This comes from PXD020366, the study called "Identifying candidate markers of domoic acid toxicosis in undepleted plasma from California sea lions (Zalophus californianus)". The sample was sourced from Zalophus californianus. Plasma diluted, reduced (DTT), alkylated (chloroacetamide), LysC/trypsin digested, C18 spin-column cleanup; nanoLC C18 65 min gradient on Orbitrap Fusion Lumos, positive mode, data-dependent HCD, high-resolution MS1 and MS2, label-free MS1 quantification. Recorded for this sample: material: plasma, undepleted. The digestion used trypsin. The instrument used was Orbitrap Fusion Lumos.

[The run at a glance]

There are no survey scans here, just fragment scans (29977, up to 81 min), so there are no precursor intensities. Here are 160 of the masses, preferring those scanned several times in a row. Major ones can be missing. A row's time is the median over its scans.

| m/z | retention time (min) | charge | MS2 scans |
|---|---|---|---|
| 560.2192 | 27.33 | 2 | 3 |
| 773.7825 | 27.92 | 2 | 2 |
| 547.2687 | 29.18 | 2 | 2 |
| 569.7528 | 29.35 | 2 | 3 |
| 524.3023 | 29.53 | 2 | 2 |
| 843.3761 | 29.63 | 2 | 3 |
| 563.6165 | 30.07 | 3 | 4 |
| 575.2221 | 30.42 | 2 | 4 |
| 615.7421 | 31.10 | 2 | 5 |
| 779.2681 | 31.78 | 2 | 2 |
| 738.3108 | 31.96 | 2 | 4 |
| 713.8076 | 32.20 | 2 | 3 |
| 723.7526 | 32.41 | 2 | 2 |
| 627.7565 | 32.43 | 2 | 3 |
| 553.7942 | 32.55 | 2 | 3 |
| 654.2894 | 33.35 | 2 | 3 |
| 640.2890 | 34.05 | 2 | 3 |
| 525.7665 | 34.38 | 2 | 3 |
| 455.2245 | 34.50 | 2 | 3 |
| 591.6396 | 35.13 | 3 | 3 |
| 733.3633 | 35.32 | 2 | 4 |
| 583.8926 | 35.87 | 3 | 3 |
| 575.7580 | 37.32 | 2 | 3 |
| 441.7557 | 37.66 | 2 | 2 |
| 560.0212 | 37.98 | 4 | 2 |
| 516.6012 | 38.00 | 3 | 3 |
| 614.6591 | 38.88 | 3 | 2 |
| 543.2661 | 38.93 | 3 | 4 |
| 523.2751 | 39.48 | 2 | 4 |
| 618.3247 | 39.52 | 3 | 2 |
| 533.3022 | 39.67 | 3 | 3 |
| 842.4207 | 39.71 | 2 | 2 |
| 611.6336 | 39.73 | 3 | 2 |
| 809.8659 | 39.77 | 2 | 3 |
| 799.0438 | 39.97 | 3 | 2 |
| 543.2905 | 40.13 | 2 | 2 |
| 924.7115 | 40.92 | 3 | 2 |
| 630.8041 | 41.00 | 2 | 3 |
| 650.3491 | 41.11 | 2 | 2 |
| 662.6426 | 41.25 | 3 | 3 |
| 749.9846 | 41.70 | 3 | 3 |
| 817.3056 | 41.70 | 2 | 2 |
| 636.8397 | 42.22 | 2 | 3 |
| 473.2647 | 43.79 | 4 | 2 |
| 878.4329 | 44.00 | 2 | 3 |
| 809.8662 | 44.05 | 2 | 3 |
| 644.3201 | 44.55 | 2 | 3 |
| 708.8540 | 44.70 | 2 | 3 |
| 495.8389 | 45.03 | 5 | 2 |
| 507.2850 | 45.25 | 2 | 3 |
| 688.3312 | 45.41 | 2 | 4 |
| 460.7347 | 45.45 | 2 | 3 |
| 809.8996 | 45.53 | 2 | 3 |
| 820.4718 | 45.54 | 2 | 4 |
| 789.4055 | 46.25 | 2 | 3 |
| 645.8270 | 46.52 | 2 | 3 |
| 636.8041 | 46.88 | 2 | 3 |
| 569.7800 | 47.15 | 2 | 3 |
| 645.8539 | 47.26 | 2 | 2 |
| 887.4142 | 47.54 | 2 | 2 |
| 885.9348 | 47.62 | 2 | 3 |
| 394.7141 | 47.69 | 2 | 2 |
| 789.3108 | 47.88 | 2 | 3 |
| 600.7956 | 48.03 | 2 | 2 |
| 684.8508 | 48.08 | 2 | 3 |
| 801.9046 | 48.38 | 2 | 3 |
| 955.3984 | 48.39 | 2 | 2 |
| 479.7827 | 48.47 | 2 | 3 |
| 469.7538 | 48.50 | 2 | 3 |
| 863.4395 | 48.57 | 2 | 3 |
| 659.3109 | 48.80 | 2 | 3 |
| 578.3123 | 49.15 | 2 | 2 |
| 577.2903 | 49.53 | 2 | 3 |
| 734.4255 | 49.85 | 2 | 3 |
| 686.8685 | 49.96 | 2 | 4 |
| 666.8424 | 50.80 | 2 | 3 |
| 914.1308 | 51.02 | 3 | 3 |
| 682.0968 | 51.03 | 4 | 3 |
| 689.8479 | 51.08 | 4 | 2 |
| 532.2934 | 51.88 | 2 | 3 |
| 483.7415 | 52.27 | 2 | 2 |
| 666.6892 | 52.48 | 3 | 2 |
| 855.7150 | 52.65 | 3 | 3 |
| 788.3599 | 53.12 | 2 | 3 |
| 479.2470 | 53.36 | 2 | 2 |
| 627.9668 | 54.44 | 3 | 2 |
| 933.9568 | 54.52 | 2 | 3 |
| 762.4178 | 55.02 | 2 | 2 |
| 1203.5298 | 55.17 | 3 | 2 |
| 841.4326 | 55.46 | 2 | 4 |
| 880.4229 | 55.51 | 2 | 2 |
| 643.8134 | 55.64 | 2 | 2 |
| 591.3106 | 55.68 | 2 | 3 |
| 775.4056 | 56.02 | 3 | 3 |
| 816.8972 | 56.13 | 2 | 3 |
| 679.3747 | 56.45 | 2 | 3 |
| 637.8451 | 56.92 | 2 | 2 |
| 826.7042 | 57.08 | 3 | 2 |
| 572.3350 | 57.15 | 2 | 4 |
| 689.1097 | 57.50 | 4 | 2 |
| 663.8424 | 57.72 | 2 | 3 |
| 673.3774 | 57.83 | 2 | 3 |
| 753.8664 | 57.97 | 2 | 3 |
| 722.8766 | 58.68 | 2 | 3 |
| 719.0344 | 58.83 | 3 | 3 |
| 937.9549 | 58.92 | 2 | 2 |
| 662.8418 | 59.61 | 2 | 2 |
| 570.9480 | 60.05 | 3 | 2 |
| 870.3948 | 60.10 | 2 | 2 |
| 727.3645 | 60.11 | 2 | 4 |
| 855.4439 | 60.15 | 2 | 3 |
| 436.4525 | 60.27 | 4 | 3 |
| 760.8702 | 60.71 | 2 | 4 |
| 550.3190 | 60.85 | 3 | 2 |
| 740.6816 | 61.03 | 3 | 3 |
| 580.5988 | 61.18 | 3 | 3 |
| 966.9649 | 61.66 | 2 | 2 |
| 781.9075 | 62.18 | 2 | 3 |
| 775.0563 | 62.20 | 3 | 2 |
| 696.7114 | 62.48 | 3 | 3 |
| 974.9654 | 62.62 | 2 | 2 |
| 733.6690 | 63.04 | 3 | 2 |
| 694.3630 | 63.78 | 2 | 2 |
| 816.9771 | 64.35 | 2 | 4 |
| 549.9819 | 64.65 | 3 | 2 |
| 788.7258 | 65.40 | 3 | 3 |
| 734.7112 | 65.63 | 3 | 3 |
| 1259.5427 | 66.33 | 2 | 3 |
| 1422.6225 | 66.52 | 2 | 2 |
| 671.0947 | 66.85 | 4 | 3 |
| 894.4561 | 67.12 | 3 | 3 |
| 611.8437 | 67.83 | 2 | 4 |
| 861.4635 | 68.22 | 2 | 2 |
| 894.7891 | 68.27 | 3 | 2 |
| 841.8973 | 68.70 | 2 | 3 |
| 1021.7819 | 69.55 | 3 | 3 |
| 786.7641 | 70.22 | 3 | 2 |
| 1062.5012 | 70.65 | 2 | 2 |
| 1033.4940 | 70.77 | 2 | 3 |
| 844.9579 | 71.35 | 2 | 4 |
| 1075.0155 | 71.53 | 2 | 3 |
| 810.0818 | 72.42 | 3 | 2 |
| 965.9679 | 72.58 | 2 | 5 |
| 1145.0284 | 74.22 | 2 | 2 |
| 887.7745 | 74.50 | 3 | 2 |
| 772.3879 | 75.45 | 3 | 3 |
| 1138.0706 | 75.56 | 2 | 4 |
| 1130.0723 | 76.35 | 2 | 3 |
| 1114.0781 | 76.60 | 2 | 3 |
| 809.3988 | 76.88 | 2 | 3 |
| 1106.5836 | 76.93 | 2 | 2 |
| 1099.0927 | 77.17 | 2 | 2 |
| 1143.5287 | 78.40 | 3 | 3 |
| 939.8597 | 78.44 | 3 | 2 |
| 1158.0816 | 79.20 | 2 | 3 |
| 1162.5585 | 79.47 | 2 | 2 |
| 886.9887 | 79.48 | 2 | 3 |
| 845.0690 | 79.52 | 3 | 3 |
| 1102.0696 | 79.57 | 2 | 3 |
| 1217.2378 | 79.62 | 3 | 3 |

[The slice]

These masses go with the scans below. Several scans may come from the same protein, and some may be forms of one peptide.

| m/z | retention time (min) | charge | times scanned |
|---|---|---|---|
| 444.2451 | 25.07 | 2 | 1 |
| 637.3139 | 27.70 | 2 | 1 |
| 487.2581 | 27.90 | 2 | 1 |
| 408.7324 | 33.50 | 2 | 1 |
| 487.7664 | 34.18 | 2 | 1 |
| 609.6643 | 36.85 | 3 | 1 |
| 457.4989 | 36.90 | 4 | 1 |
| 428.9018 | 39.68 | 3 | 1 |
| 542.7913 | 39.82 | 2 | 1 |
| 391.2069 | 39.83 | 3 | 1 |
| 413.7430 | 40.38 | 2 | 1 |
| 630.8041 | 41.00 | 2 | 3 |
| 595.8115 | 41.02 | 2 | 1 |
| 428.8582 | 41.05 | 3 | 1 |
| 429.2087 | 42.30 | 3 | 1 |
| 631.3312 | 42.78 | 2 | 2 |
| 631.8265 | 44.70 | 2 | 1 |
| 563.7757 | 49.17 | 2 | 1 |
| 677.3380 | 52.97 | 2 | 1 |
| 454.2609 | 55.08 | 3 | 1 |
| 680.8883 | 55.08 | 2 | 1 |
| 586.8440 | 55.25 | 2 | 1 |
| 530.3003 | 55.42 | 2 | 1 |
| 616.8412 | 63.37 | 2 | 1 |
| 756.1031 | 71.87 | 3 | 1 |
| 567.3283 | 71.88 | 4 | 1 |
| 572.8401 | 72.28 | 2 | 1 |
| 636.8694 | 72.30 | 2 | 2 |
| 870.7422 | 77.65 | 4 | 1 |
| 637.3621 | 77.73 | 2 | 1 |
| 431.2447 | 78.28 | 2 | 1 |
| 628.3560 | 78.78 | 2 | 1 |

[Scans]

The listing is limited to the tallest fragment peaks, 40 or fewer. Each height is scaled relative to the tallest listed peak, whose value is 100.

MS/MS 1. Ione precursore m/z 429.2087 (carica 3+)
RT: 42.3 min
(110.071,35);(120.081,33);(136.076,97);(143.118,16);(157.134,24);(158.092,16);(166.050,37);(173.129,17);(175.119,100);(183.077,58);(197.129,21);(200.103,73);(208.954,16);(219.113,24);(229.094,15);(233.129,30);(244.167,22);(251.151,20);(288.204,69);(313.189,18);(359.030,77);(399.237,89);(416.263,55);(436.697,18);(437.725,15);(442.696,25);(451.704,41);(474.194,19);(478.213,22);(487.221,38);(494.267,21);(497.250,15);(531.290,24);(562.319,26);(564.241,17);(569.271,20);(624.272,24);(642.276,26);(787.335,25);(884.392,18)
Ions assigned:
175.119,y1 +R
288.204,y2 +L
416.263,y3 +Q
642.276,y5 +SD[Cation:Al]
451.704,y7++ +PY
487.221,y8++ +A
200.103,b2 +AQ
313.189,b3 +L
158.092,y1-NH3
399.237,y3-NH3
624.272,y5-H2O
787.335,y6-H2O
884.392,y7-H2O
442.696,y7-H2O++
478.213,y8-H2O++
183.077,b2-NH3
136.076,Imm-Y
Proposed sequence: AQLAPYSDQLR, carrying an aluminium ion in place of three protons (+23.958 Da) at an undetermined site, probability 0.90
Source protein: Apolipoprotein A-I (APOA1, A0A6J2BWZ3)

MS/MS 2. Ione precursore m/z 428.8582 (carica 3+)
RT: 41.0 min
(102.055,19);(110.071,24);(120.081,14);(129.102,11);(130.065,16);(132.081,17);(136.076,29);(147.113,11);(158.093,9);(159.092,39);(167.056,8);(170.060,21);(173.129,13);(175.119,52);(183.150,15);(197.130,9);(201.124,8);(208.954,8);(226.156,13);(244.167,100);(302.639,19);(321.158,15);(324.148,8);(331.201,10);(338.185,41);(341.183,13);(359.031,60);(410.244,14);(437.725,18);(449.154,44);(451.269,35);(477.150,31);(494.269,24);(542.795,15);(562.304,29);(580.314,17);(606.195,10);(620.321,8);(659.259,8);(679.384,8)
Ions assigned:
175.119,y1 +R
338.185,y2 +Y
451.269,y3 +L
580.314,y4 +E
679.384,y5 +V
324.148,b2 +WH
477.150,b3 +E[Cation:Al]
606.195,b4 +E
158.093,y1-NH3
321.158,y2-NH3
562.304,y4-H2O
449.154,a3
102.055,Imm-E
110.071,Imm-H
136.076,Imm-Y
159.092,Imm-W
Proposed sequence: WHEEVELYR + an aluminium ion in place of three protons (+23.958 Da) (site open), probability 0.70; else WHEEVEIYR with an aluminium ion in place of three protons (+23.958 Da); the site is not settled, probability 0.20
Leucine and isoleucine cannot be told apart here.
Source protein: Apolipoprotein A-I (APOA1, A0A6J2BWZ3)

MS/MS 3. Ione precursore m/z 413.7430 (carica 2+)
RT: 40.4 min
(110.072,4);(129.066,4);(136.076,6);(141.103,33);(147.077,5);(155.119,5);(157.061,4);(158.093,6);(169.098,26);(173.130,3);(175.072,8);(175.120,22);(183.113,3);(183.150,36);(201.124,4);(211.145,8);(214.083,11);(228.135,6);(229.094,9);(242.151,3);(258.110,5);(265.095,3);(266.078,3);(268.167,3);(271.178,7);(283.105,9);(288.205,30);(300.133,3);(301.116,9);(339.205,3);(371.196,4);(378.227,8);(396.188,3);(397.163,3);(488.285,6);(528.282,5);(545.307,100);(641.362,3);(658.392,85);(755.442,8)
Ions assigned:
175.120,y1 +R
288.205,y2 +L
488.285,y4 +AE
545.307,y5 +G
658.392,y6 +L
755.442,y7 +P
378.227,y7++
169.098,b2 +AP
339.205,b4 +LG
158.093,y1-NH3
271.178,y2-NH3
528.282,y5-NH3
641.362,y6-NH3
141.103,a2
129.066,internal GA
183.150,internal PL-CO
211.145,internal PL
242.151,internal LGA
258.110,internal GAE
268.167,internal PLG
371.196,internal LGAE
Proposed sequence: APLGAELR, probability 0.99
Source protein: Apolipoprotein A-I (APOA1, A0A6J2BWZ3)

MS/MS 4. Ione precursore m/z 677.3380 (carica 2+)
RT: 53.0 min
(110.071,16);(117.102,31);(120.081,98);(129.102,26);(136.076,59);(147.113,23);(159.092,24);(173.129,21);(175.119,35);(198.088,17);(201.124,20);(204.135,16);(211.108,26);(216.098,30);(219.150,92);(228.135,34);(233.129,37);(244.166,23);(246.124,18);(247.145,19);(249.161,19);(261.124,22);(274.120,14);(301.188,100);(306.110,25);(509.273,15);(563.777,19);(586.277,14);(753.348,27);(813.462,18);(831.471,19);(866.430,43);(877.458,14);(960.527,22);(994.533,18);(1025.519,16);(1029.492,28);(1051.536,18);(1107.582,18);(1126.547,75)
Ions assigned:
147.113,y1 +K
509.273,y4 +FQS
753.348,y6 +DE
866.430,y7 +L
1029.492,y8 +Y
1126.547,y9 +P
563.777,y9++
228.135,b2 +VQ
129.102,y1-H2O
211.108,b2-NH3
120.081,Imm-F
136.076,Imm-Y
Proposed sequence: VQPYLDEFQSK, probability 0.99
Source protein: Apolipoprotein A-I (APOA1, A0A6J2BWZ3)

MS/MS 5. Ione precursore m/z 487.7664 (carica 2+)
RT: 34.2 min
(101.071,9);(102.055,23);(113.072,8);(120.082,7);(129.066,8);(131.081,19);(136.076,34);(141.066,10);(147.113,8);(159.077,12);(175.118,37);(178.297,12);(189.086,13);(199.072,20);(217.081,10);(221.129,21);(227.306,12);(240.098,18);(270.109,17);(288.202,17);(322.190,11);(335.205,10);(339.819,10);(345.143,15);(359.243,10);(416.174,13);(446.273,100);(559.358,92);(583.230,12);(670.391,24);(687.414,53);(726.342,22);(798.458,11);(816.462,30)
Ions assigned:
175.118,y1 +R
288.202,y2 +L
359.243,y3 +A
446.273,y4 +S
559.358,y5 +L
687.414,y6 +Q
816.462,y7 +E
159.077,b2 +AS
416.174,b4 +EQ
670.391,y6-NH3
335.205,y6-H2O++
798.458,y7-H2O
141.066,b2-H2O
270.109,b3-H2O
131.081,a2
189.086,internal SE-CO
199.072,internal SE-H2O
217.081,internal SE
345.143,internal SEQ
101.071,Imm-Q
102.055,Imm-E
Proposed sequence: ASEQLSALR, probability 0.99
Source protein: Apolipoprotein A-I (APOA1, A0A6J2BWZ3)

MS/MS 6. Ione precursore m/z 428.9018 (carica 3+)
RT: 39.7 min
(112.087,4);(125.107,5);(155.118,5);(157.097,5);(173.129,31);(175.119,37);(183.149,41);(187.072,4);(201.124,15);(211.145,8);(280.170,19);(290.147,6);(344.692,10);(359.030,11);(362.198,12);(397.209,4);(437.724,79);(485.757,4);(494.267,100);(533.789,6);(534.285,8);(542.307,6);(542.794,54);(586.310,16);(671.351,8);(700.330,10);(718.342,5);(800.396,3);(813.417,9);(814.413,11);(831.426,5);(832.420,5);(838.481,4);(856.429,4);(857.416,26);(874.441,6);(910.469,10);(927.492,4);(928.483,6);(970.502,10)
Ions assigned:
175.119,y1 +R
290.147,y2 +D
280.170,y4++ +LR
344.692,y5++ +E
874.441,y7 +GE
437.724,y7++
494.267,y8++ +L
542.794,y9++ +P
362.198,y9+++
586.310,y10++ +S
201.124,b2 +LS
542.307,y4-NH3
671.351,y5-NH3
800.396,y6-NH3
856.429,y7-H2O
857.416,y7-NH3
970.502,y8-NH3
485.757,y8-NH3++
533.789,y9-H2O++
534.285,y9-NH3++
173.129,a2
183.149,internal PL-CO
187.072,internal GE
211.145,internal PL
397.209,internal PLGE
112.087,Imm-R-NH3
Proposed sequence: LSPLGEELRDR, probability 0.99
Source protein: Apolipoprotein A-I (APOA1, A0A6J2BWZ3)

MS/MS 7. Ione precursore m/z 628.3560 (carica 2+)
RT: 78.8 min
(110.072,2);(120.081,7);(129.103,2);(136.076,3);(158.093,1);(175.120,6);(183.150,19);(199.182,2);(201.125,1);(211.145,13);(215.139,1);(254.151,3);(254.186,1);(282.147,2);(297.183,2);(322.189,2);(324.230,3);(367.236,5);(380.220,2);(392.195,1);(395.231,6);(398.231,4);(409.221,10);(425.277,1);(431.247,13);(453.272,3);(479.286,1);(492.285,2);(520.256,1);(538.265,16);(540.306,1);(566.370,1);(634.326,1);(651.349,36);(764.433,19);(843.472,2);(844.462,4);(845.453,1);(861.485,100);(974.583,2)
Ions assigned:
175.120,y1 +R
322.189,y2 +F
409.221,y3 +S
538.265,y4 +E
651.349,y5 +L
764.433,y6 +L
861.485,y7 +P
431.247,y7++
282.147,b3 +[Gln->pyro-Glu]-QGL
395.231,b4 +L
492.285,b5 +P
158.093,y1-NH3
392.195,y3-NH3
520.256,y4-H2O
634.326,y5-NH3
843.472,y7-H2O
844.462,y7-NH3
254.151,a3
367.236,a4
183.150,internal LP-CO
211.145,internal LP
324.230,internal LLP
453.272,internal PLLE
540.306,internal PLLES
120.081,Imm-F
Proposed sequence: [Gln->pyro-Glu]-QGLLPLLESFR, probability 0.99
Source protein: Apolipoprotein A-I (APOA1, A0A6J2BWZ3)

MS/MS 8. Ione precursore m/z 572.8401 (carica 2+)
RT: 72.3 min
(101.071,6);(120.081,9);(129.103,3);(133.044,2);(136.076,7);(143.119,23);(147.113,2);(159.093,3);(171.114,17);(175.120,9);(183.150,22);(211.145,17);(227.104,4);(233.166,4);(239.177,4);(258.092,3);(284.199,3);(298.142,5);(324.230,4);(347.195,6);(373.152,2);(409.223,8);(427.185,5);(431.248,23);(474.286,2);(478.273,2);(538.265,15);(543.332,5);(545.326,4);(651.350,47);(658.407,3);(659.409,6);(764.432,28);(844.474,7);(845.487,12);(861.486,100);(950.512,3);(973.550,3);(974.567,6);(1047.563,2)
Compared with scan 7, the neutral mass is about 111.03 Da lighter. The peaks in common include scan 7's y1, y3, y4, y5, y6, y7 and y7++. Shifted by that mass: that scan's b3 to 171.114 (b2 here), b4 to 284.199 (b3 here).
Ions assigned:
175.120,y1 +R
409.223,y3 +SF
538.265,y4 +E
651.350,y5 +L
764.432,y6 +L
861.486,y7 +P
431.248,y7++
974.567,y8 +L
171.114,b2 +GL
284.199,b3 +L
143.119,a2
183.150,internal LP-CO
211.145,internal LP
324.230,internal LLP
120.081,Imm-F
Proposed sequence: GLLPLLESFR, probability 0.99
Source protein: Apolipoprotein A-I (APOA1, A0A6J2BWZ3)

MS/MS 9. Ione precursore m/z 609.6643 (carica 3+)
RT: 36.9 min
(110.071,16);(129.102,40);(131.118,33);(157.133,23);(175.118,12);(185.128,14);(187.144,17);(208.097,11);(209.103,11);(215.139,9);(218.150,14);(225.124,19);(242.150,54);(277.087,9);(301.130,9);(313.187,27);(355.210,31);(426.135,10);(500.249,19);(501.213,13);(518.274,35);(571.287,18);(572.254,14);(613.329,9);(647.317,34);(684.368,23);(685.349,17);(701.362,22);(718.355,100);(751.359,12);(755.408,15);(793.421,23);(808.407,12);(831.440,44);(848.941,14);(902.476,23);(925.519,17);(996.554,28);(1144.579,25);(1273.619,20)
Ions assigned:
218.150,y2 +AK
355.210,y3 +H
518.274,y4 +Y
647.317,y5 +E
718.355,y6 +A
831.440,y7 +L
902.476,y8 +A
1144.579,y12
1273.619,y13 +E
701.362,y14++ +K
793.421,y16++ +AL
242.150,b2 +LQ
313.187,b3 +A
925.519,b10
996.554,b11 +A
129.102,y1-H2O
848.941,y17-NH3++
225.124,b2-NH3
157.133,internal AL-CO
185.128,internal AL
209.103,internal HA
301.130,internal YH
501.213,internal AEYH
110.071,Imm-H
Proposed sequence: LQALKEGGGAALAEYHAK, probability 0.99
Source protein: Apolipoprotein A-I (APOA1, A0A6J2BWZ3)

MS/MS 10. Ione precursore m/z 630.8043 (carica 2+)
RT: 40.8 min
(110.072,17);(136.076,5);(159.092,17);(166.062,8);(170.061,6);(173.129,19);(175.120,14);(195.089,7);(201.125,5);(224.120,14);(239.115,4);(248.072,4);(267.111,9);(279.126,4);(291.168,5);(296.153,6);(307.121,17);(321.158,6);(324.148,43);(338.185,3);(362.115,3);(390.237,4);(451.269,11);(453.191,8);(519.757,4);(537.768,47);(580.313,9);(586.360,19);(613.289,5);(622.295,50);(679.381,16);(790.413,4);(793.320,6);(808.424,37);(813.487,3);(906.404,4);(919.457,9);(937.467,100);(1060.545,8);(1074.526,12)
Ions assigned:
175.120,y1 +R
338.185,y2 +Y
451.269,y3 +L
580.313,y4 +E
679.381,y5 +V
808.424,y6 +E
937.467,y7 +E
1074.526,y8 +H
537.768,y8++
324.148,b2 +WH
453.191,b3 +E
321.158,y2-NH3
790.413,y6-H2O
919.457,y7-H2O
296.153,a2
622.295,p-NH3++
239.115,internal HE-CO
267.111,internal HE
110.072,Imm-H
136.076,Imm-Y
159.092,Imm-W
Proposed sequence: WHEEVELYR, probability 0.85; else WHEEVEIYR, probability 0.15
Leucine and isoleucine cannot be told apart here.
Source protein: Apolipoprotein A-I (APOA1, A0A6J2BWZ3)

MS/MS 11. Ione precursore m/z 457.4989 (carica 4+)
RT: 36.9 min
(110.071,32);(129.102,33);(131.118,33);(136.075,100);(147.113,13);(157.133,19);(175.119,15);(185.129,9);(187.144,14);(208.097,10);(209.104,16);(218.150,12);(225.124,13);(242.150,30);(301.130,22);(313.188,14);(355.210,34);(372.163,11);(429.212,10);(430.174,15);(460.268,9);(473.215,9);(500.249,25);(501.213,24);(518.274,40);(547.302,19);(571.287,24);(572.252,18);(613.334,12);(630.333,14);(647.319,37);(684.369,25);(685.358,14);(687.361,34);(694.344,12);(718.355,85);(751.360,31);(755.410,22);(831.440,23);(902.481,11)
The same neutral mass as scan 9, at another charge and at about the same time. Shared peaks include scan 9's b3, y2, y3, y4, y5, y6, y7 and y8.
Ions assigned:
147.113,y1 +K
218.150,y2 +A
355.210,y3 +H
518.274,y4 +Y
647.319,y5 +E
718.355,y6 +A
831.440,y7 +L
902.481,y8 +A
242.150,b2 +LQ
313.188,b3 +A
129.102,y1-H2O
225.124,b2-NH3
157.133,internal AL-CO
185.129,internal AL
209.104,internal HA
301.130,internal YH
430.174,internal EYH
501.213,internal AEYH
110.071,Imm-H
136.075,Imm-Y
Proposed sequence: LQALKEGGGAALAEYHAK, probability 0.99
Source protein: Apolipoprotein A-I (APOA1, A0A6J2BWZ3)

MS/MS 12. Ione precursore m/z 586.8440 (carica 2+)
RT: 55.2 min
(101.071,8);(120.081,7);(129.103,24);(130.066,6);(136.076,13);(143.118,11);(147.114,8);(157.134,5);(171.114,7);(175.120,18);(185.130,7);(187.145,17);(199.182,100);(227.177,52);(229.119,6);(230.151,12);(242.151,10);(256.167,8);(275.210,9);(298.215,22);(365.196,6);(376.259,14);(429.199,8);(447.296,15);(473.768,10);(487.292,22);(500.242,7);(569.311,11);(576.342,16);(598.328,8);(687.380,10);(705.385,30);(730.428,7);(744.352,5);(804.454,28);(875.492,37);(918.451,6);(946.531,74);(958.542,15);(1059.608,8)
Ions assigned:
147.114,y1 +K
275.210,y2 +K
376.259,y3 +T
447.296,y4 +A
576.342,y5 +E
705.385,y6 +E
804.454,y7 +V
875.492,y8 +A
946.531,y9 +A
473.768,y9++
1059.608,y10 +L
227.177,b2 +LL
298.215,b3 +A
129.103,y1-H2O
687.380,y6-H2O
199.182,a2
143.118,internal AV-CO
157.134,internal LA-CO
171.114,internal AV
185.130,internal LA
229.119,internal VE
230.151,internal TK
242.151,internal AAV
256.167,internal LAA
429.199,internal AVEE
Proposed sequence: LLAAVEEATKK, probability 0.90
Source protein: Apolipoprotein A-I (APOA1, A0A6J2BWZ3)

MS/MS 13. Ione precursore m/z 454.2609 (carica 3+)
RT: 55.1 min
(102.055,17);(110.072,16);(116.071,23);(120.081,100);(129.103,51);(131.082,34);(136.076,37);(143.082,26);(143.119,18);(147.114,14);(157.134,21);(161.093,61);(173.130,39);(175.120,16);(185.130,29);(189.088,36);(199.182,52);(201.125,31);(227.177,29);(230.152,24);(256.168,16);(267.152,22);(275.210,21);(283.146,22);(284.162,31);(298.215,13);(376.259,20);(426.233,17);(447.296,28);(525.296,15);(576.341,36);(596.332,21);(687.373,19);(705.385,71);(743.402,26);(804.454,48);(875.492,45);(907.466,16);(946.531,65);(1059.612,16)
Compared with scan 12, this peptide measures about 188.09 Da heavier. The peaks in common include scan 12's y3, y4, y5, y6, y7, y8, y9 and y10.
Ions assigned:
147.114,y1 +K
275.210,y2 +K
376.259,y3 +T
447.296,y4 +A
576.341,y5 +E
705.385,y6 +E
804.454,y7 +V
875.492,y8 +A
946.531,y9 +A
1059.612,y10 +L
189.088,b2 +TS
129.103,y1-H2O
687.373,y6-H2O
284.162,b3-H2O
161.093,a2
143.082,internal AA
157.134,internal LA-CO
173.130,internal SL-CO
185.130,internal LA
199.182,internal LL-CO
201.125,internal SL
227.177,internal LL
230.152,internal TK
256.168,internal LAA
298.215,internal LLA
102.055,Imm-E
Proposed sequence: TSLLAAVEEATKK, probability 0.99
Source protein: Apolipoprotein A-I (APOA1, A0A6J2BWZ3)

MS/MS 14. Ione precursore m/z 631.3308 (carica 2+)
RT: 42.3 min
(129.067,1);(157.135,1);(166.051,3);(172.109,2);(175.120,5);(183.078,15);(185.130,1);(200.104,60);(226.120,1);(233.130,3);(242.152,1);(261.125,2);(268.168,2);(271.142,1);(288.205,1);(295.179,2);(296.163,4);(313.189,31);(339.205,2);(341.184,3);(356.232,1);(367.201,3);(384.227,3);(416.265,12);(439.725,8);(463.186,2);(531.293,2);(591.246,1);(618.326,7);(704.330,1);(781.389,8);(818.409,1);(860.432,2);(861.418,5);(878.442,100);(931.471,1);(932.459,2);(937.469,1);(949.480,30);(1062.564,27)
Against scan 1, the neutral mass is about 23.96 Da lighter. Shared peaks include that scan's b2, b3, y1, y2 and y3. Moved by the same mass, divided by the ion's charge: scan 1's y5 to 618.326, y7++ to 439.725.
Ions assigned:
175.120,y1 +R
288.205,y2 +L
416.265,y3 +Q
531.293,y4 +D
618.326,y5 +S
781.389,y6 +Y
878.442,y7 +P
439.725,y7++
949.480,y8 +A
1062.564,y9 +L
200.104,b2 +AQ
313.189,b3 +L
384.227,b4 +A
860.432,y7-H2O
861.418,y7-NH3
931.471,y8-H2O
932.459,y8-NH3
183.078,b2-NH3
295.179,b3-H2O
296.163,b3-NH3
367.201,b4-NH3
172.109,a2
356.232,a4
157.135,internal LA-CO
185.130,internal LA
233.130,internal PY-CO
242.152,internal QL
261.125,internal PY
463.186,internal PYSD
591.246,internal PYSDQ
704.330,internal PYSDQL
Proposed sequence: AQLAPYSDQLR, probability 0.99
Source protein: Apolipoprotein A-I (APOA1, A0A6J2BWZ3)

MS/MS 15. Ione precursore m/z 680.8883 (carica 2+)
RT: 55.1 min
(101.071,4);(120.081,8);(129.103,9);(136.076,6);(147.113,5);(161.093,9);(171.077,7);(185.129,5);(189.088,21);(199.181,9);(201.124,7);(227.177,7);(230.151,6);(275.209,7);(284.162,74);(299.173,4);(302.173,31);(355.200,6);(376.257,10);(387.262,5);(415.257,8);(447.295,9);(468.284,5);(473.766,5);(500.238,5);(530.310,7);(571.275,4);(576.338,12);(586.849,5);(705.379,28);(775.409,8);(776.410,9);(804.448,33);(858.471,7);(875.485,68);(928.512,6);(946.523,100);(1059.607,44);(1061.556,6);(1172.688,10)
Same neutral mass as scan 13, in a different charge state and at about the same time. Recurring here: that scan's y3, y4, y5, y6, y7, y8, y9 and y10.
Ions assigned:
147.113,y1 +K
275.209,y2 +K
376.257,y3 +T
447.295,y4 +A
576.338,y5 +E
705.379,y6 +E
804.448,y7 +V
875.485,y8 +A
946.523,y9 +A
473.766,y9++
1059.607,y10 +L
530.310,y10++
1172.688,y11 +L
586.849,y11++
189.088,b2 +TS
302.173,b3 +L
415.257,b4 +L
129.103,y1-H2O
928.512,y9-H2O
171.077,b2-H2O
284.162,b3-H2O
468.284,b5-H2O
161.093,a2
387.262,a4
185.129,internal LA
199.181,internal LL-CO
201.124,internal SL
227.177,internal LL
230.151,internal TK
Proposed sequence: TSLLAAVEEATKK, probability 0.99
Source protein: Apolipoprotein A-I (APOA1, A0A6J2BWZ3)

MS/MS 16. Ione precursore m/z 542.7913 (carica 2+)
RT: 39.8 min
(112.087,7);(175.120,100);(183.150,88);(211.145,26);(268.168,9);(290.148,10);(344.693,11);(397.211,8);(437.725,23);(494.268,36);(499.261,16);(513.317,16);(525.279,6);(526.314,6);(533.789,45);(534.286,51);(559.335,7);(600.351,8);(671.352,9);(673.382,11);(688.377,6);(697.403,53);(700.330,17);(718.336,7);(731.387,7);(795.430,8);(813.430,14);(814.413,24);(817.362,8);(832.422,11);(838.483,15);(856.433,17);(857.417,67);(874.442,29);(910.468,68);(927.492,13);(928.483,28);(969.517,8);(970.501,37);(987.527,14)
Relative to scan 6, this peptide measures about 200.12 Da lighter. The peaks in common include scan 6's y1, y2, y5++, y7, y7++ and y8++.
Ions assigned:
175.120,y1 +R
290.148,y2 +D
559.335,y4 +LR
688.377,y5 +E
344.693,y5++
874.442,y7 +GE
437.725,y7++
987.527,y8 +L
494.268,y8++
211.145,b2 +PL
268.168,b3 +G
397.211,b4 +E
910.468,b8
671.352,y5-NH3
856.433,y7-H2O
857.417,y7-NH3
969.517,y8-H2O
970.501,y8-NH3
183.150,a2
533.789,p-H2O++
534.286,p-NH3++
112.087,Imm-R-NH3
Proposed sequence: PLGEELRDR, probability 0.99
Source protein: Apolipoprotein A-I (APOA1, A0A6J2BWZ3)

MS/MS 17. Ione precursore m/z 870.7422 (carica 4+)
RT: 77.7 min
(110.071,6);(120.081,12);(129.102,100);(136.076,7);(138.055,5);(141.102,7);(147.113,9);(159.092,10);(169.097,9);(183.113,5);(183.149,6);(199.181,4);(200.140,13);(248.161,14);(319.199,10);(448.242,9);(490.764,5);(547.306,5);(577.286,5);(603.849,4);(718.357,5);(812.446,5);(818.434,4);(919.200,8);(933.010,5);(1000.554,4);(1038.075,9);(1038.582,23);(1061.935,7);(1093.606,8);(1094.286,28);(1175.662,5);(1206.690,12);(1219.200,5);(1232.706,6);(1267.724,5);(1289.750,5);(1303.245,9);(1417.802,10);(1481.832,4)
Ions assigned:
147.113,y1 +K
248.161,y2 +T
319.199,y3 +A
448.242,y4 +E
577.286,y5 +E
818.434,y8 +AAV
933.010,y17++
1038.075,y19++ +PL
919.200,y25+++
1000.554,y27+++ +ED
1061.935,y29+++ +AL
1094.286,y30+++ +P
200.140,b2 +AK
129.102,y1-H2O
183.113,b2-NH3
120.081,Imm-F
Proposed sequence: AKPALEDLRQGLLPLLESFRTSLLAAVEEATK, probability 0.90
Source protein: Apolipoprotein A-I (APOA1, A0A6J2BWZ3)

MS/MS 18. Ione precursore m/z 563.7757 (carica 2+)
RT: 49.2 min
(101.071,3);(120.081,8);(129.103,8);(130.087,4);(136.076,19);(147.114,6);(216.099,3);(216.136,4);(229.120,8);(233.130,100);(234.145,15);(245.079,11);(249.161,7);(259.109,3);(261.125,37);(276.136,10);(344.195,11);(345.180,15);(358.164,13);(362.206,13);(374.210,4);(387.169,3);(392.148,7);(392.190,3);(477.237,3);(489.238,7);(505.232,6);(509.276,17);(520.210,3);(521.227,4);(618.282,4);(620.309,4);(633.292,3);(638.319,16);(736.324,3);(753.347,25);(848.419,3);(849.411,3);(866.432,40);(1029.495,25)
Compared with scan 4, the neutral mass is about 227.12 Da lighter. The peaks in common include scan 4's y1, y4, y6, y7 and y8.
Ions assigned:
147.114,y1 +K
234.145,y2 +S
362.206,y3 +Q
509.276,y4 +F
638.319,y5 +E
753.347,y6 +D
866.432,y7 +L
1029.495,y8 +Y
261.125,b2 +PY
374.210,b3 +L
489.238,b4 +D
618.282,b5 +E
129.103,y1-H2O
130.087,y1-NH3
216.136,y2-H2O
344.195,y3-H2O
345.180,y3-NH3
620.309,y5-H2O
736.324,y6-NH3
848.419,y7-H2O
849.411,y7-NH3
233.130,a2
216.099,internal QS
229.120,internal LD
245.079,internal DE
276.136,internal FQ
358.164,internal LDE
392.148,internal DEF
505.232,internal LDEF
520.210,internal DEFQ
521.227,internal YLDE
101.071,Imm-Q
120.081,Imm-F
136.076,Imm-Y
Proposed sequence: PYLDEFQSK, probability 0.99
Source protein: Apolipoprotein A-I (APOA1, A0A6J2BWZ3)

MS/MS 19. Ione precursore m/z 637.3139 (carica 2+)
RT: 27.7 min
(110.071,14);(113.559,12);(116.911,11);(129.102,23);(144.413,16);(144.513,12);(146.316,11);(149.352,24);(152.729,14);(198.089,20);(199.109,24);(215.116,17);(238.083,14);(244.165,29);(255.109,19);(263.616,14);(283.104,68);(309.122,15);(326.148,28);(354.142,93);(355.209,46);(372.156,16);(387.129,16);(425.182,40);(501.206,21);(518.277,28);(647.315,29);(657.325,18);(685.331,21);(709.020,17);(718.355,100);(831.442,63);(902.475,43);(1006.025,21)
Against scan 11, this peptide measures about 553.35 Da lighter. The peaks in common include that scan's y3, y4, y5, y6, y7 and y8.
Ions assigned:
355.209,y3 +HAK
518.277,y4 +Y
647.315,y5 +E
718.355,y6 +A
831.442,y7 +L
902.475,y8 +A
372.156,b5
129.102,y1-H2O
283.104,b4-H2O
354.142,b5-H2O
425.182,b6-H2O
110.071,Imm-H
Proposed sequence: EGGGAALAEYHAK, probability 0.99
Source protein: Apolipoprotein A-I (APOA1, A0A6J2BWZ3)

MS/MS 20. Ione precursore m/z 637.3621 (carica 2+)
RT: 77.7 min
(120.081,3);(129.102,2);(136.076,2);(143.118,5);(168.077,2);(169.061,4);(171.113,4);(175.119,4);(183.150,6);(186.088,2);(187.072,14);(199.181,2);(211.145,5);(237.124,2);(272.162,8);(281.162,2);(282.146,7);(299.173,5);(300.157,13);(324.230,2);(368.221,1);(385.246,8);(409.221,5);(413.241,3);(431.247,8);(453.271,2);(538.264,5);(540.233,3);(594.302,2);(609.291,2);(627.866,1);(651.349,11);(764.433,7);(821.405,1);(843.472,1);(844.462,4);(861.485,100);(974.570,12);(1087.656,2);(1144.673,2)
Relative to scan 7, this peptide measures about 18.01 Da heavier. Recurring here: scan 7's y1, y3, y4, y5, y6, y7 and y7++. Moved by the same mass: scan 7's b3 to 300.157, b4 to 413.241.
Ions assigned:
175.119,y1 +R
409.221,y3 +SF
538.264,y4 +E
651.349,y5 +L
764.433,y6 +L
861.485,y7 +P
431.247,y7++
974.570,y8 +L
1087.656,y9 +L
1144.673,y10 +G
187.072,b2 +Q[Deamidated]G
300.157,b3 +L
413.241,b4 +L
843.472,y7-H2O
844.462,y7-NH3
169.061,b2-H2O
282.146,b3-H2O
272.162,a3
385.246,a4
143.118,internal GL-CO
171.113,internal GL
183.150,internal LP-CO
211.145,internal LP
324.230,internal LLP
453.271,internal PLLE
120.081,Imm-F
Proposed sequence: Q[Deamidated]GLLPLLESFR, probability 0.99
Source protein: Apolipoprotein A-I (APOA1, A0A6J2BWZ3)

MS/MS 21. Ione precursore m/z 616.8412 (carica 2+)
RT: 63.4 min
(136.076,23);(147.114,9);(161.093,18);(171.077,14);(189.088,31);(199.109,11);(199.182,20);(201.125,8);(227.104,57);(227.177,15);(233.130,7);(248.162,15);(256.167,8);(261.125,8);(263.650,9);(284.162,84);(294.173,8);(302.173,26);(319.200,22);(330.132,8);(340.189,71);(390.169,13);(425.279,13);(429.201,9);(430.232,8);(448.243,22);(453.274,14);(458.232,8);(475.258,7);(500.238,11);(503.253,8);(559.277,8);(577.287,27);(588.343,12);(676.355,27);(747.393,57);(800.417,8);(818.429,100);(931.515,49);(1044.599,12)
Against scan 13, this peptide measures about 128.09 Da lighter. Shared peaks include scan 13's b2 and y1. Shifted by that mass: that scan's y3 to 248.162 (y2 here), y4 to 319.200 (y3 here), y5 to 448.243 (y4 here), y6 to 577.287 (y5 here), y7 to 676.355 (y6 here).
Ions assigned:
147.114,y1 +K
248.162,y2 +T
319.200,y3 +A
448.243,y4 +E
577.287,y5 +E
676.355,y6 +V
747.393,y7 +A
818.429,y8 +A
931.515,y9 +L
1044.599,y10 +L
189.088,b2 +TS
302.173,b3 +L
430.232,y4-H2O
559.277,y5-H2O
800.417,y8-H2O
171.077,b2-H2O
284.162,b3-H2O
161.093,a2
199.182,internal LL-CO
201.125,internal SL
227.177,internal LL
256.167,internal LAA
330.132,internal EEA
429.201,internal AVEE
Proposed sequence: TSLLAAVEEATK, probability 0.99
Source protein: Apolipoprotein A-I (APOA1, A0A6J2BWZ3)

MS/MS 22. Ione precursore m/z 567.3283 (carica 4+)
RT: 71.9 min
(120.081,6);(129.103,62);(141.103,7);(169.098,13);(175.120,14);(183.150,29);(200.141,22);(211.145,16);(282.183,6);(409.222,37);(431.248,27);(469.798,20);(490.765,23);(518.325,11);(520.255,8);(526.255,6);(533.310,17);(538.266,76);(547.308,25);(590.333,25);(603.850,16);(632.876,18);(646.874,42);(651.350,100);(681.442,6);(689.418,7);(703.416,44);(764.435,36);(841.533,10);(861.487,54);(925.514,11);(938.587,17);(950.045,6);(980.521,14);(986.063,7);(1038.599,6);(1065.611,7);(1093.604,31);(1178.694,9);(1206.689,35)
Against scan 8, this peptide measures about 1121.62 Da heavier. The peaks in common include that scan's y1, y3, y4, y5, y6, y7 and y7++.
Ions assigned:
175.120,y1 +R
409.222,y3 +SF
538.266,y4 +E
651.350,y5 +L
764.435,y6 +L
861.487,y7 +P
431.248,y7++
950.045,y16++
200.141,b2 +AK
590.333,b11++
646.874,b12++ +L
703.416,b13++ +L
520.255,y4-H2O
141.103,internal PA-CO
169.098,internal PA
183.150,internal LP-CO
211.145,internal LP
282.183,internal PAL
526.255,internal PALED
120.081,Imm-F
Proposed sequence: AKPALEDLRQGLLPLLESFR, probability 0.99
Source protein: Apolipoprotein A-I (APOA1, A0A6J2BWZ3)

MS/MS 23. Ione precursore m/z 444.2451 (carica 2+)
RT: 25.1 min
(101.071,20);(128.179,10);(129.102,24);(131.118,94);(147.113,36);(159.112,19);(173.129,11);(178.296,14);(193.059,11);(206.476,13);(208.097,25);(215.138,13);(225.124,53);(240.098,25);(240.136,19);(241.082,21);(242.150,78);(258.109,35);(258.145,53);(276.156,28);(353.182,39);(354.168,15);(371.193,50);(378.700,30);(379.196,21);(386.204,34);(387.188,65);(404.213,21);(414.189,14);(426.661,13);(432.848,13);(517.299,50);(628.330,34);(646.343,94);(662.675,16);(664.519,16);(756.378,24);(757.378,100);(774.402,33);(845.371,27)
Ions assigned:
147.113,y1 +K
276.156,y2 +E
404.213,y3 +Q
517.299,y4 +L
646.343,y5 +E
774.402,y6 +Q
242.150,b2 +LQ
371.193,b3 +E
129.102,y1-H2O
258.145,y2-H2O
386.204,y3-H2O
387.188,y3-NH3
628.330,y5-H2O
757.378,y6-NH3
378.700,y6-H2O++
225.124,b2-NH3
353.182,b3-H2O
354.168,b3-NH3
240.098,internal QE-H2O
258.109,internal QE
101.071,Imm-Q
Proposed sequence: LQELQEK, probability 0.99
Source protein: Apolipoprotein A-I (APOA1, A0A6J2BWZ3)

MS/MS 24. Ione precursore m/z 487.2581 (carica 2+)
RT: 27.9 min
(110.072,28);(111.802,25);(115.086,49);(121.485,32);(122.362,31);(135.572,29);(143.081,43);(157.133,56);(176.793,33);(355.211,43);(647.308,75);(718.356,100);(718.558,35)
Against scan 19, the neutral mass is about 300.11 Da lighter. The peaks in common include that scan's y3, y5 and y6.
Ions assigned:
355.211,y3 +HAK
647.308,y5 +EY
718.356,y6 +A
143.081,b2 +AA
115.086,a2
110.072,Imm-H
Proposed sequence: AALAEYHAK, probability 0.99
Source protein: Apolipoprotein A-I (APOA1, A0A6J2BWZ3)

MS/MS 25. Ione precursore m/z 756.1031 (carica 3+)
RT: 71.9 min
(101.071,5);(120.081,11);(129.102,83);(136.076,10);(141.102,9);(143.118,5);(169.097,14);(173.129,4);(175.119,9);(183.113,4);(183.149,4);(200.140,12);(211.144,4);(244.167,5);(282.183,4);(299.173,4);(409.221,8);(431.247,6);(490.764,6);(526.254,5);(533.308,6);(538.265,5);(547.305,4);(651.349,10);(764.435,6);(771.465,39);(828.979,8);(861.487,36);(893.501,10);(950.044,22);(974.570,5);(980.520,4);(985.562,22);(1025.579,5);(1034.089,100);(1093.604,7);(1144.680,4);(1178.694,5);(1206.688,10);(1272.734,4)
The same neutral mass as scan 22, at another charge and at about the same time. The peaks in common include scan 22's y1, y3, y4, y5, y6, y7, y7++ and y16++.
Ions assigned:
175.119,y1 +R
409.221,y3 +SF
538.265,y4 +E
651.349,y5 +L
764.435,y6 +L
861.487,y7 +P
431.247,y7++
974.570,y8 +L
1144.680,y10 +GL
1272.734,y11 +Q
771.465,y13++ +LR
828.979,y14++ +D
893.501,y15++ +E
950.044,y16++ +L
985.562,y17++ +A
1034.089,y18++ +P
200.140,b2 +AK
1025.579,y18-NH3++
183.113,b2-NH3
141.102,internal PA-CO
169.097,internal PA
183.149,internal LP-CO
211.144,internal LP
282.183,internal PAL
299.173,internal QGL
526.254,internal PALED
101.071,Imm-Q
120.081,Imm-F
Proposed sequence: AKPALEDLRQGLLPLLESFR, probability 0.99
Source protein: Apolipoprotein A-I (APOA1, A0A6J2BWZ3)

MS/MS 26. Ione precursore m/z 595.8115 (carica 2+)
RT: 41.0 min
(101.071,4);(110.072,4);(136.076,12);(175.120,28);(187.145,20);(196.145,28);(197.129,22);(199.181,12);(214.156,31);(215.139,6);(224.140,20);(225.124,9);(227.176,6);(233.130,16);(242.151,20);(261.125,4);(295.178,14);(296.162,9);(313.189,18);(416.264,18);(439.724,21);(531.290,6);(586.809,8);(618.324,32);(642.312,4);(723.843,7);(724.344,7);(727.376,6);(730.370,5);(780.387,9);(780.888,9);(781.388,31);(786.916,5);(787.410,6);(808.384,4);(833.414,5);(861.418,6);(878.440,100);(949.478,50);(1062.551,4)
Relative to scan 14, the neutral mass is about 71.04 Da lighter. Recurring here: scan 14's y1, y3, y4, y5, y6, y7, y7++ and y8. Shifted by that mass: that scan's b3 to 242.151 (b2 here), b4 to 313.189 (b3 here).
Ions assigned:
175.120,y1 +R
416.264,y3 +QL
531.290,y4 +D
618.324,y5 +S
781.388,y6 +Y
878.440,y7 +P
439.724,y7++
949.478,y8 +A
242.151,b2 +QL
313.189,b3 +A
861.418,y7-NH3
224.140,b2-H2O
225.124,b2-NH3
295.178,b3-H2O
296.162,b3-NH3
101.071,a1
214.156,a2
586.809,p-H2O++
233.130,internal PY-CO
261.125,internal PY
136.076,Imm-Y
Proposed sequence: QLAPYSDQLR, probability 0.99
Source protein: Apolipoprotein A-I (APOA1, A0A6J2BWZ3)

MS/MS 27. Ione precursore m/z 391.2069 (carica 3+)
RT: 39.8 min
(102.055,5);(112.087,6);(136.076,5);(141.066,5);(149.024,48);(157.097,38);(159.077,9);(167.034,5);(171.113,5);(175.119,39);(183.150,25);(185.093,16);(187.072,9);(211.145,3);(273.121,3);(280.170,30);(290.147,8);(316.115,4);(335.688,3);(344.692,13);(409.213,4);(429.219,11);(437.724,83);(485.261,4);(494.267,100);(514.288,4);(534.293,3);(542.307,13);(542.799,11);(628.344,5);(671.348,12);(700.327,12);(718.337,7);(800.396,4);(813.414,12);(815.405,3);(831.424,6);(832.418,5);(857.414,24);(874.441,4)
Relative to scan 16, this peptide measures about 87.03 Da heavier. The peaks in common include scan 16's y1, y2, y5++, y7, y7++ and y8++.
Ions assigned:
175.119,y1 +R
290.147,y2 +D
280.170,y4++ +LR
344.692,y5++ +E
409.213,y6++ +E
874.441,y7 +G
437.724,y7++
494.267,y8++ +L
542.799,y9++ +P
185.093,b2 +SP
273.121,y2-NH3
429.219,y3-NH3
542.307,y4-NH3
671.348,y5-NH3
335.688,y5-H2O++
800.396,y6-NH3
857.414,y7-NH3
485.261,y8-H2O++
157.097,a2
159.077,internal GE-CO
171.113,internal LG
183.150,internal PL-CO
187.072,internal GE
211.145,internal PL
316.115,internal GEE
102.055,Imm-E
112.087,Imm-R-NH3
Proposed sequence: SPLGEELRDR, probability 0.99
Source protein: Apolipoprotein A-I (APOA1, A0A6J2BWZ3)

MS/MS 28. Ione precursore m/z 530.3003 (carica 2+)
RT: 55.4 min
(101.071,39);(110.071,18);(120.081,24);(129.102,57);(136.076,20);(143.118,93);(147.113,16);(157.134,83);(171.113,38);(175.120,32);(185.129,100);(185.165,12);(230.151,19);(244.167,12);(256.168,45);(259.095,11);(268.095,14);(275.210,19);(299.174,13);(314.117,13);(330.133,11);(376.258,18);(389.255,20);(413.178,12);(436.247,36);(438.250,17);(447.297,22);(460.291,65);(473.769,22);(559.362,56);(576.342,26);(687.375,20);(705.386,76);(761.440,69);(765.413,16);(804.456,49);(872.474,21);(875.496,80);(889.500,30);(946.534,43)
Relative to scan 12, the neutral mass is about 113.09 Da lighter. Shared peaks include scan 12's y3, y4, y5, y6, y7, y8, y9 and y9++. Moved by the same mass: that scan's b3 to 185.129 (b2 here).
Ions assigned:
147.113,y1 +K
275.210,y2 +K
376.258,y3 +T
447.297,y4 +A
576.342,y5 +E
705.386,y6 +E
804.456,y7 +V
875.496,y8 +A
438.250,y8++
946.534,y9 +A
473.769,y9++
185.129,b2 +LA
256.168,b3 +A
129.102,y1-H2O
687.375,y6-H2O
157.134,a2
143.118,internal AV-CO
171.113,internal AV
230.151,internal TK
259.095,internal EE
330.133,internal EEA
Proposed sequence: LAAVEEATKK, probability 0.90
Source protein: Apolipoprotein A-I (APOA1, A0A6J2BWZ3)

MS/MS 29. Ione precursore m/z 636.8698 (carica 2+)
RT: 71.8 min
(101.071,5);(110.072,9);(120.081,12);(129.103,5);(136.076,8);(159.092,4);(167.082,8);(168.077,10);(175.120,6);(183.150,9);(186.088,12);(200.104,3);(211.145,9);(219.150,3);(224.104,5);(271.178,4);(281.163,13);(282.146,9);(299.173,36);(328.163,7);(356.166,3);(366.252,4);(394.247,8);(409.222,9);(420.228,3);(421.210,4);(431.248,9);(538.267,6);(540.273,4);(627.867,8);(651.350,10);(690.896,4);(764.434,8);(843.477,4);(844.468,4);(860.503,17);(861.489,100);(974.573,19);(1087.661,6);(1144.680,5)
Compared with scan 20, the neutral mass is about 0.98 Da lighter. Recurring here: scan 20's y4, y5, y6, y7, y7++, y8, y9 and y10. Moved by the same mass: scan 20's b2 to 186.088, b3 to 299.173.
Ions assigned:
175.120,y1 +R
409.222,y3 +SF
538.267,y4 +E
651.350,y5 +L
764.434,y6 +L
861.489,y7 +P
431.248,y7++
974.573,y8 +L
1087.661,y9 +L
1144.680,y10 +G
186.088,b2 +QG
299.173,b3 +L
843.477,y7-H2O
844.468,y7-NH3
168.077,b2-H2O
281.163,b3-H2O
282.146,b3-NH3
394.247,b4-H2O
101.071,a1
271.178,a3
627.867,p-H2O++
183.150,internal LP-CO
211.145,internal LP
120.081,Imm-F
Proposed sequence: QGLLPLLESFR, probability 0.99
Source protein: Apolipoprotein A-I (APOA1, A0A6J2BWZ3)

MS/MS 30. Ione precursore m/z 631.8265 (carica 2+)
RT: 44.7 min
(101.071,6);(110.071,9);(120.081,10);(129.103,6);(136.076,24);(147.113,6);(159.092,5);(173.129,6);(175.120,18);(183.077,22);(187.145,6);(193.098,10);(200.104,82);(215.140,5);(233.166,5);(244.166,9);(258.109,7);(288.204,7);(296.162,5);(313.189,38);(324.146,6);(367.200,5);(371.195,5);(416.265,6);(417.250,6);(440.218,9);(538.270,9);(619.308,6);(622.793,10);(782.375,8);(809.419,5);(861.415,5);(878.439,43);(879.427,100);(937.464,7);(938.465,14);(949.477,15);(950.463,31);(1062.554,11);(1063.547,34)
Against scan 14, this peptide measures about 0.99 Da heavier. Recurring here: that scan's b2, b3, y1 and y2. Shifted by that mass, divided by the ion's charge: that scan's y3 to 417.250, y5 to 619.308, y6 to 782.375, y7 to 879.427, y7++ to 440.218.
Ions assigned:
175.120,y1 +R
288.204,y2 +L
417.250,y3 +Q[Deamidated]
619.308,y5 +SD
782.375,y6 +Y
879.427,y7 +P
440.218,y7++
950.463,y8 +A
1063.547,y9 +L
200.104,b2 +AQ
313.189,b3 +L
861.415,y7-H2O
183.077,b2-NH3
296.162,b3-NH3
367.200,b4-NH3
101.071,Imm-Q
136.076,Imm-Y
Proposed sequence: AQLAPYSDQ[Deamidated]LR, probability 0.85; else anything else, probability 0.15
Source protein: Apolipoprotein A-I (APOA1, A0A6J2BWZ3)

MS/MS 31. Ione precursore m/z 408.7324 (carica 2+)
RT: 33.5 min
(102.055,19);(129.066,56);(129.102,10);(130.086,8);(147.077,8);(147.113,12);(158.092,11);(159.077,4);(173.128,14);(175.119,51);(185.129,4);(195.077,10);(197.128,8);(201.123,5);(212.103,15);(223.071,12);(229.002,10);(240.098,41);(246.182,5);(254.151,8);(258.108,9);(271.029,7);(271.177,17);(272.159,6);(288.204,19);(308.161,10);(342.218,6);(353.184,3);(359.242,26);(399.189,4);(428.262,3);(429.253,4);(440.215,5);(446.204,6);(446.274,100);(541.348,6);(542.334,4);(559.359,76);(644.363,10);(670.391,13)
Relative to scan 5, the neutral mass is about 158.07 Da lighter. Shared peaks include scan 5's y1, y2, y3, y4 and y5. Shifted by that mass: that scan's b4 to 258.108 (b2 here).
Ions assigned:
175.119,y1 +R
288.204,y2 +L
359.242,y3 +A
446.274,y4 +S
559.359,y5 +L
258.108,b2 +EQ
158.092,y1-NH3
271.177,y2-NH3
342.218,y3-NH3
428.262,y4-H2O
541.348,y5-H2O
542.334,y5-NH3
670.391,y6-NH3
240.098,b2-H2O
353.184,b3-H2O
440.215,b4-H2O
102.055,a1
159.077,internal SA
173.128,internal LS-CO
185.129,internal AL
201.123,internal LS
254.151,internal LSA-H2O
272.159,internal LSA
Proposed sequence: EQLSALR, probability 0.99
Source protein: Apolipoprotein A-I (APOA1, A0A6J2BWZ3)

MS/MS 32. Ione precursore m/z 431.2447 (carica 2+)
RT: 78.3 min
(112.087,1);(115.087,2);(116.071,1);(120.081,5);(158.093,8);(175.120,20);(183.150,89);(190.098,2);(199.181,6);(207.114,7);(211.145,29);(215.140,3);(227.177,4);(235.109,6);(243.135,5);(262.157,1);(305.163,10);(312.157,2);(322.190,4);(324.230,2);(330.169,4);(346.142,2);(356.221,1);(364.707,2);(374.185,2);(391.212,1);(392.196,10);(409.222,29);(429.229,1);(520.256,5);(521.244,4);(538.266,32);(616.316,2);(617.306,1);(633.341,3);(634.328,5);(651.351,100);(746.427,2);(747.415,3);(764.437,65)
Compared with scan 8, this peptide measures about 283.19 Da lighter. Recurring here: scan 8's y1, y3, y4, y5 and y6.
Ions assigned:
175.120,y1 +R
322.190,y2 +F
409.222,y3 +S
538.266,y4 +E
651.351,y5 +L
764.437,y6 +L
211.145,b2 +PL
324.230,b3 +L
158.093,y1-NH3
305.163,y2-NH3
391.212,y3-H2O
392.196,y3-NH3
520.256,y4-H2O
521.244,y4-NH3
633.341,y5-H2O
634.328,y5-NH3
746.427,y6-H2O
747.415,y6-NH3
183.150,a2
199.181,internal LL-CO
207.114,internal SF-CO
215.140,internal LE-CO
227.177,internal LL
235.109,internal SF
243.135,internal LE
312.157,internal LES-H2O
330.169,internal LES
356.221,internal LLE
112.087,Imm-R-NH3
120.081,Imm-F
Proposed sequence: PLLESFR, probability 0.99
Source protein: Apolipoprotein A-I (APOA1, A0A6J2BWZ3)

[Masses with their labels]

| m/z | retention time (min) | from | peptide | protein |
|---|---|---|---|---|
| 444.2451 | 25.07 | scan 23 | LQELQEK | APOA1 |
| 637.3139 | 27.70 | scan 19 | EGGGAALAEYHAK | APOA1 |
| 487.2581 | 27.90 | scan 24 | AALAEYHAK | APOA1 |
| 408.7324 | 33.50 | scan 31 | EQLSALR | APOA1 |
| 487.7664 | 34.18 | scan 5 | ASEQLSALR | APOA1 |
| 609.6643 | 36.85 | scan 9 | LQALKEGGGAALAEYHAK | APOA1 |
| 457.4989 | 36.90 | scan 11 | LQALKEGGGAALAEYHAK | APOA1 |
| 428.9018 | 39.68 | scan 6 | LSPLGEELRDR | APOA1 |
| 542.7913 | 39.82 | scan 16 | PLGEELRDR | APOA1 |
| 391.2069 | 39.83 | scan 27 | SPLGEELRDR | APOA1 |
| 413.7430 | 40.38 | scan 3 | APLGAELR | APOA1 |
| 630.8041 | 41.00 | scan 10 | WHEEVELYR | APOA1 |
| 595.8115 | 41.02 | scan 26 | QLAPYSDQLR | APOA1 |
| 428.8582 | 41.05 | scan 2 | WHEEVELYR and an aluminium ion in place of three protons (+23.958 Da), position not fixed by the fragments (I or L uncertain) | APOA1 |
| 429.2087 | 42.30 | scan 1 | AQLAPYSDQLR, carrying an aluminium ion in place of three protons (+23.958 Da) at an undetermined site | APOA1 |
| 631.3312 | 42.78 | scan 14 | AQLAPYSDQLR | APOA1 |
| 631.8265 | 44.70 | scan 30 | AQLAPYSDQ[Deamidated]LR | APOA1 |
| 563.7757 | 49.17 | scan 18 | PYLDEFQSK | APOA1 |
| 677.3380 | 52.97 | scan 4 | VQPYLDEFQSK | APOA1 |
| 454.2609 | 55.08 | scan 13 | TSLLAAVEEATKK | APOA1 |
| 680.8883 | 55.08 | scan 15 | TSLLAAVEEATKK | APOA1 |
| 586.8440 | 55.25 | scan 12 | LLAAVEEATKK | APOA1 |
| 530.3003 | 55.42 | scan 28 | LAAVEEATKK | APOA1 |
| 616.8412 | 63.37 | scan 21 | TSLLAAVEEATK | APOA1 |
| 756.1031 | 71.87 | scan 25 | AKPALEDLRQGLLPLLESFR | APOA1 |
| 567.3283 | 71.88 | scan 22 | AKPALEDLRQGLLPLLESFR | APOA1 |
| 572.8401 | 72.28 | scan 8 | GLLPLLESFR | APOA1 |
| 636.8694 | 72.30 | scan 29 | QGLLPLLESFR | APOA1 |
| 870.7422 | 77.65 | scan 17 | AKPALEDLRQGLLPLLESFRTSLLAAVEEATK | APOA1 |
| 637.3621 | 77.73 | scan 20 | Q[Deamidated]GLLPLLESFR | APOA1 |
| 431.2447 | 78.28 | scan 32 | PLLESFR | APOA1 |
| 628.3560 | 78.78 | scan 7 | [Gln->pyro-Glu]-QGLLPLLESFR | APOA1 |

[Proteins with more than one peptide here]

- Scans 1, 2, 3, 4, 5, 6, 7, 8, 9, 10, 11, 12, 13, 14, 15, 16, 17, 18, 19, 20, 21, 22, 23, 24, 25, 26, 27, 28, 29, 30, 31 and 32: 24 peptides of Apolipoprotein A-I (APOA1, A0A6J2BWZ3). These scans cover residues 120-139, 143-150, 157-174, 184-194, 201-227 and 230-262 of its 266 residues.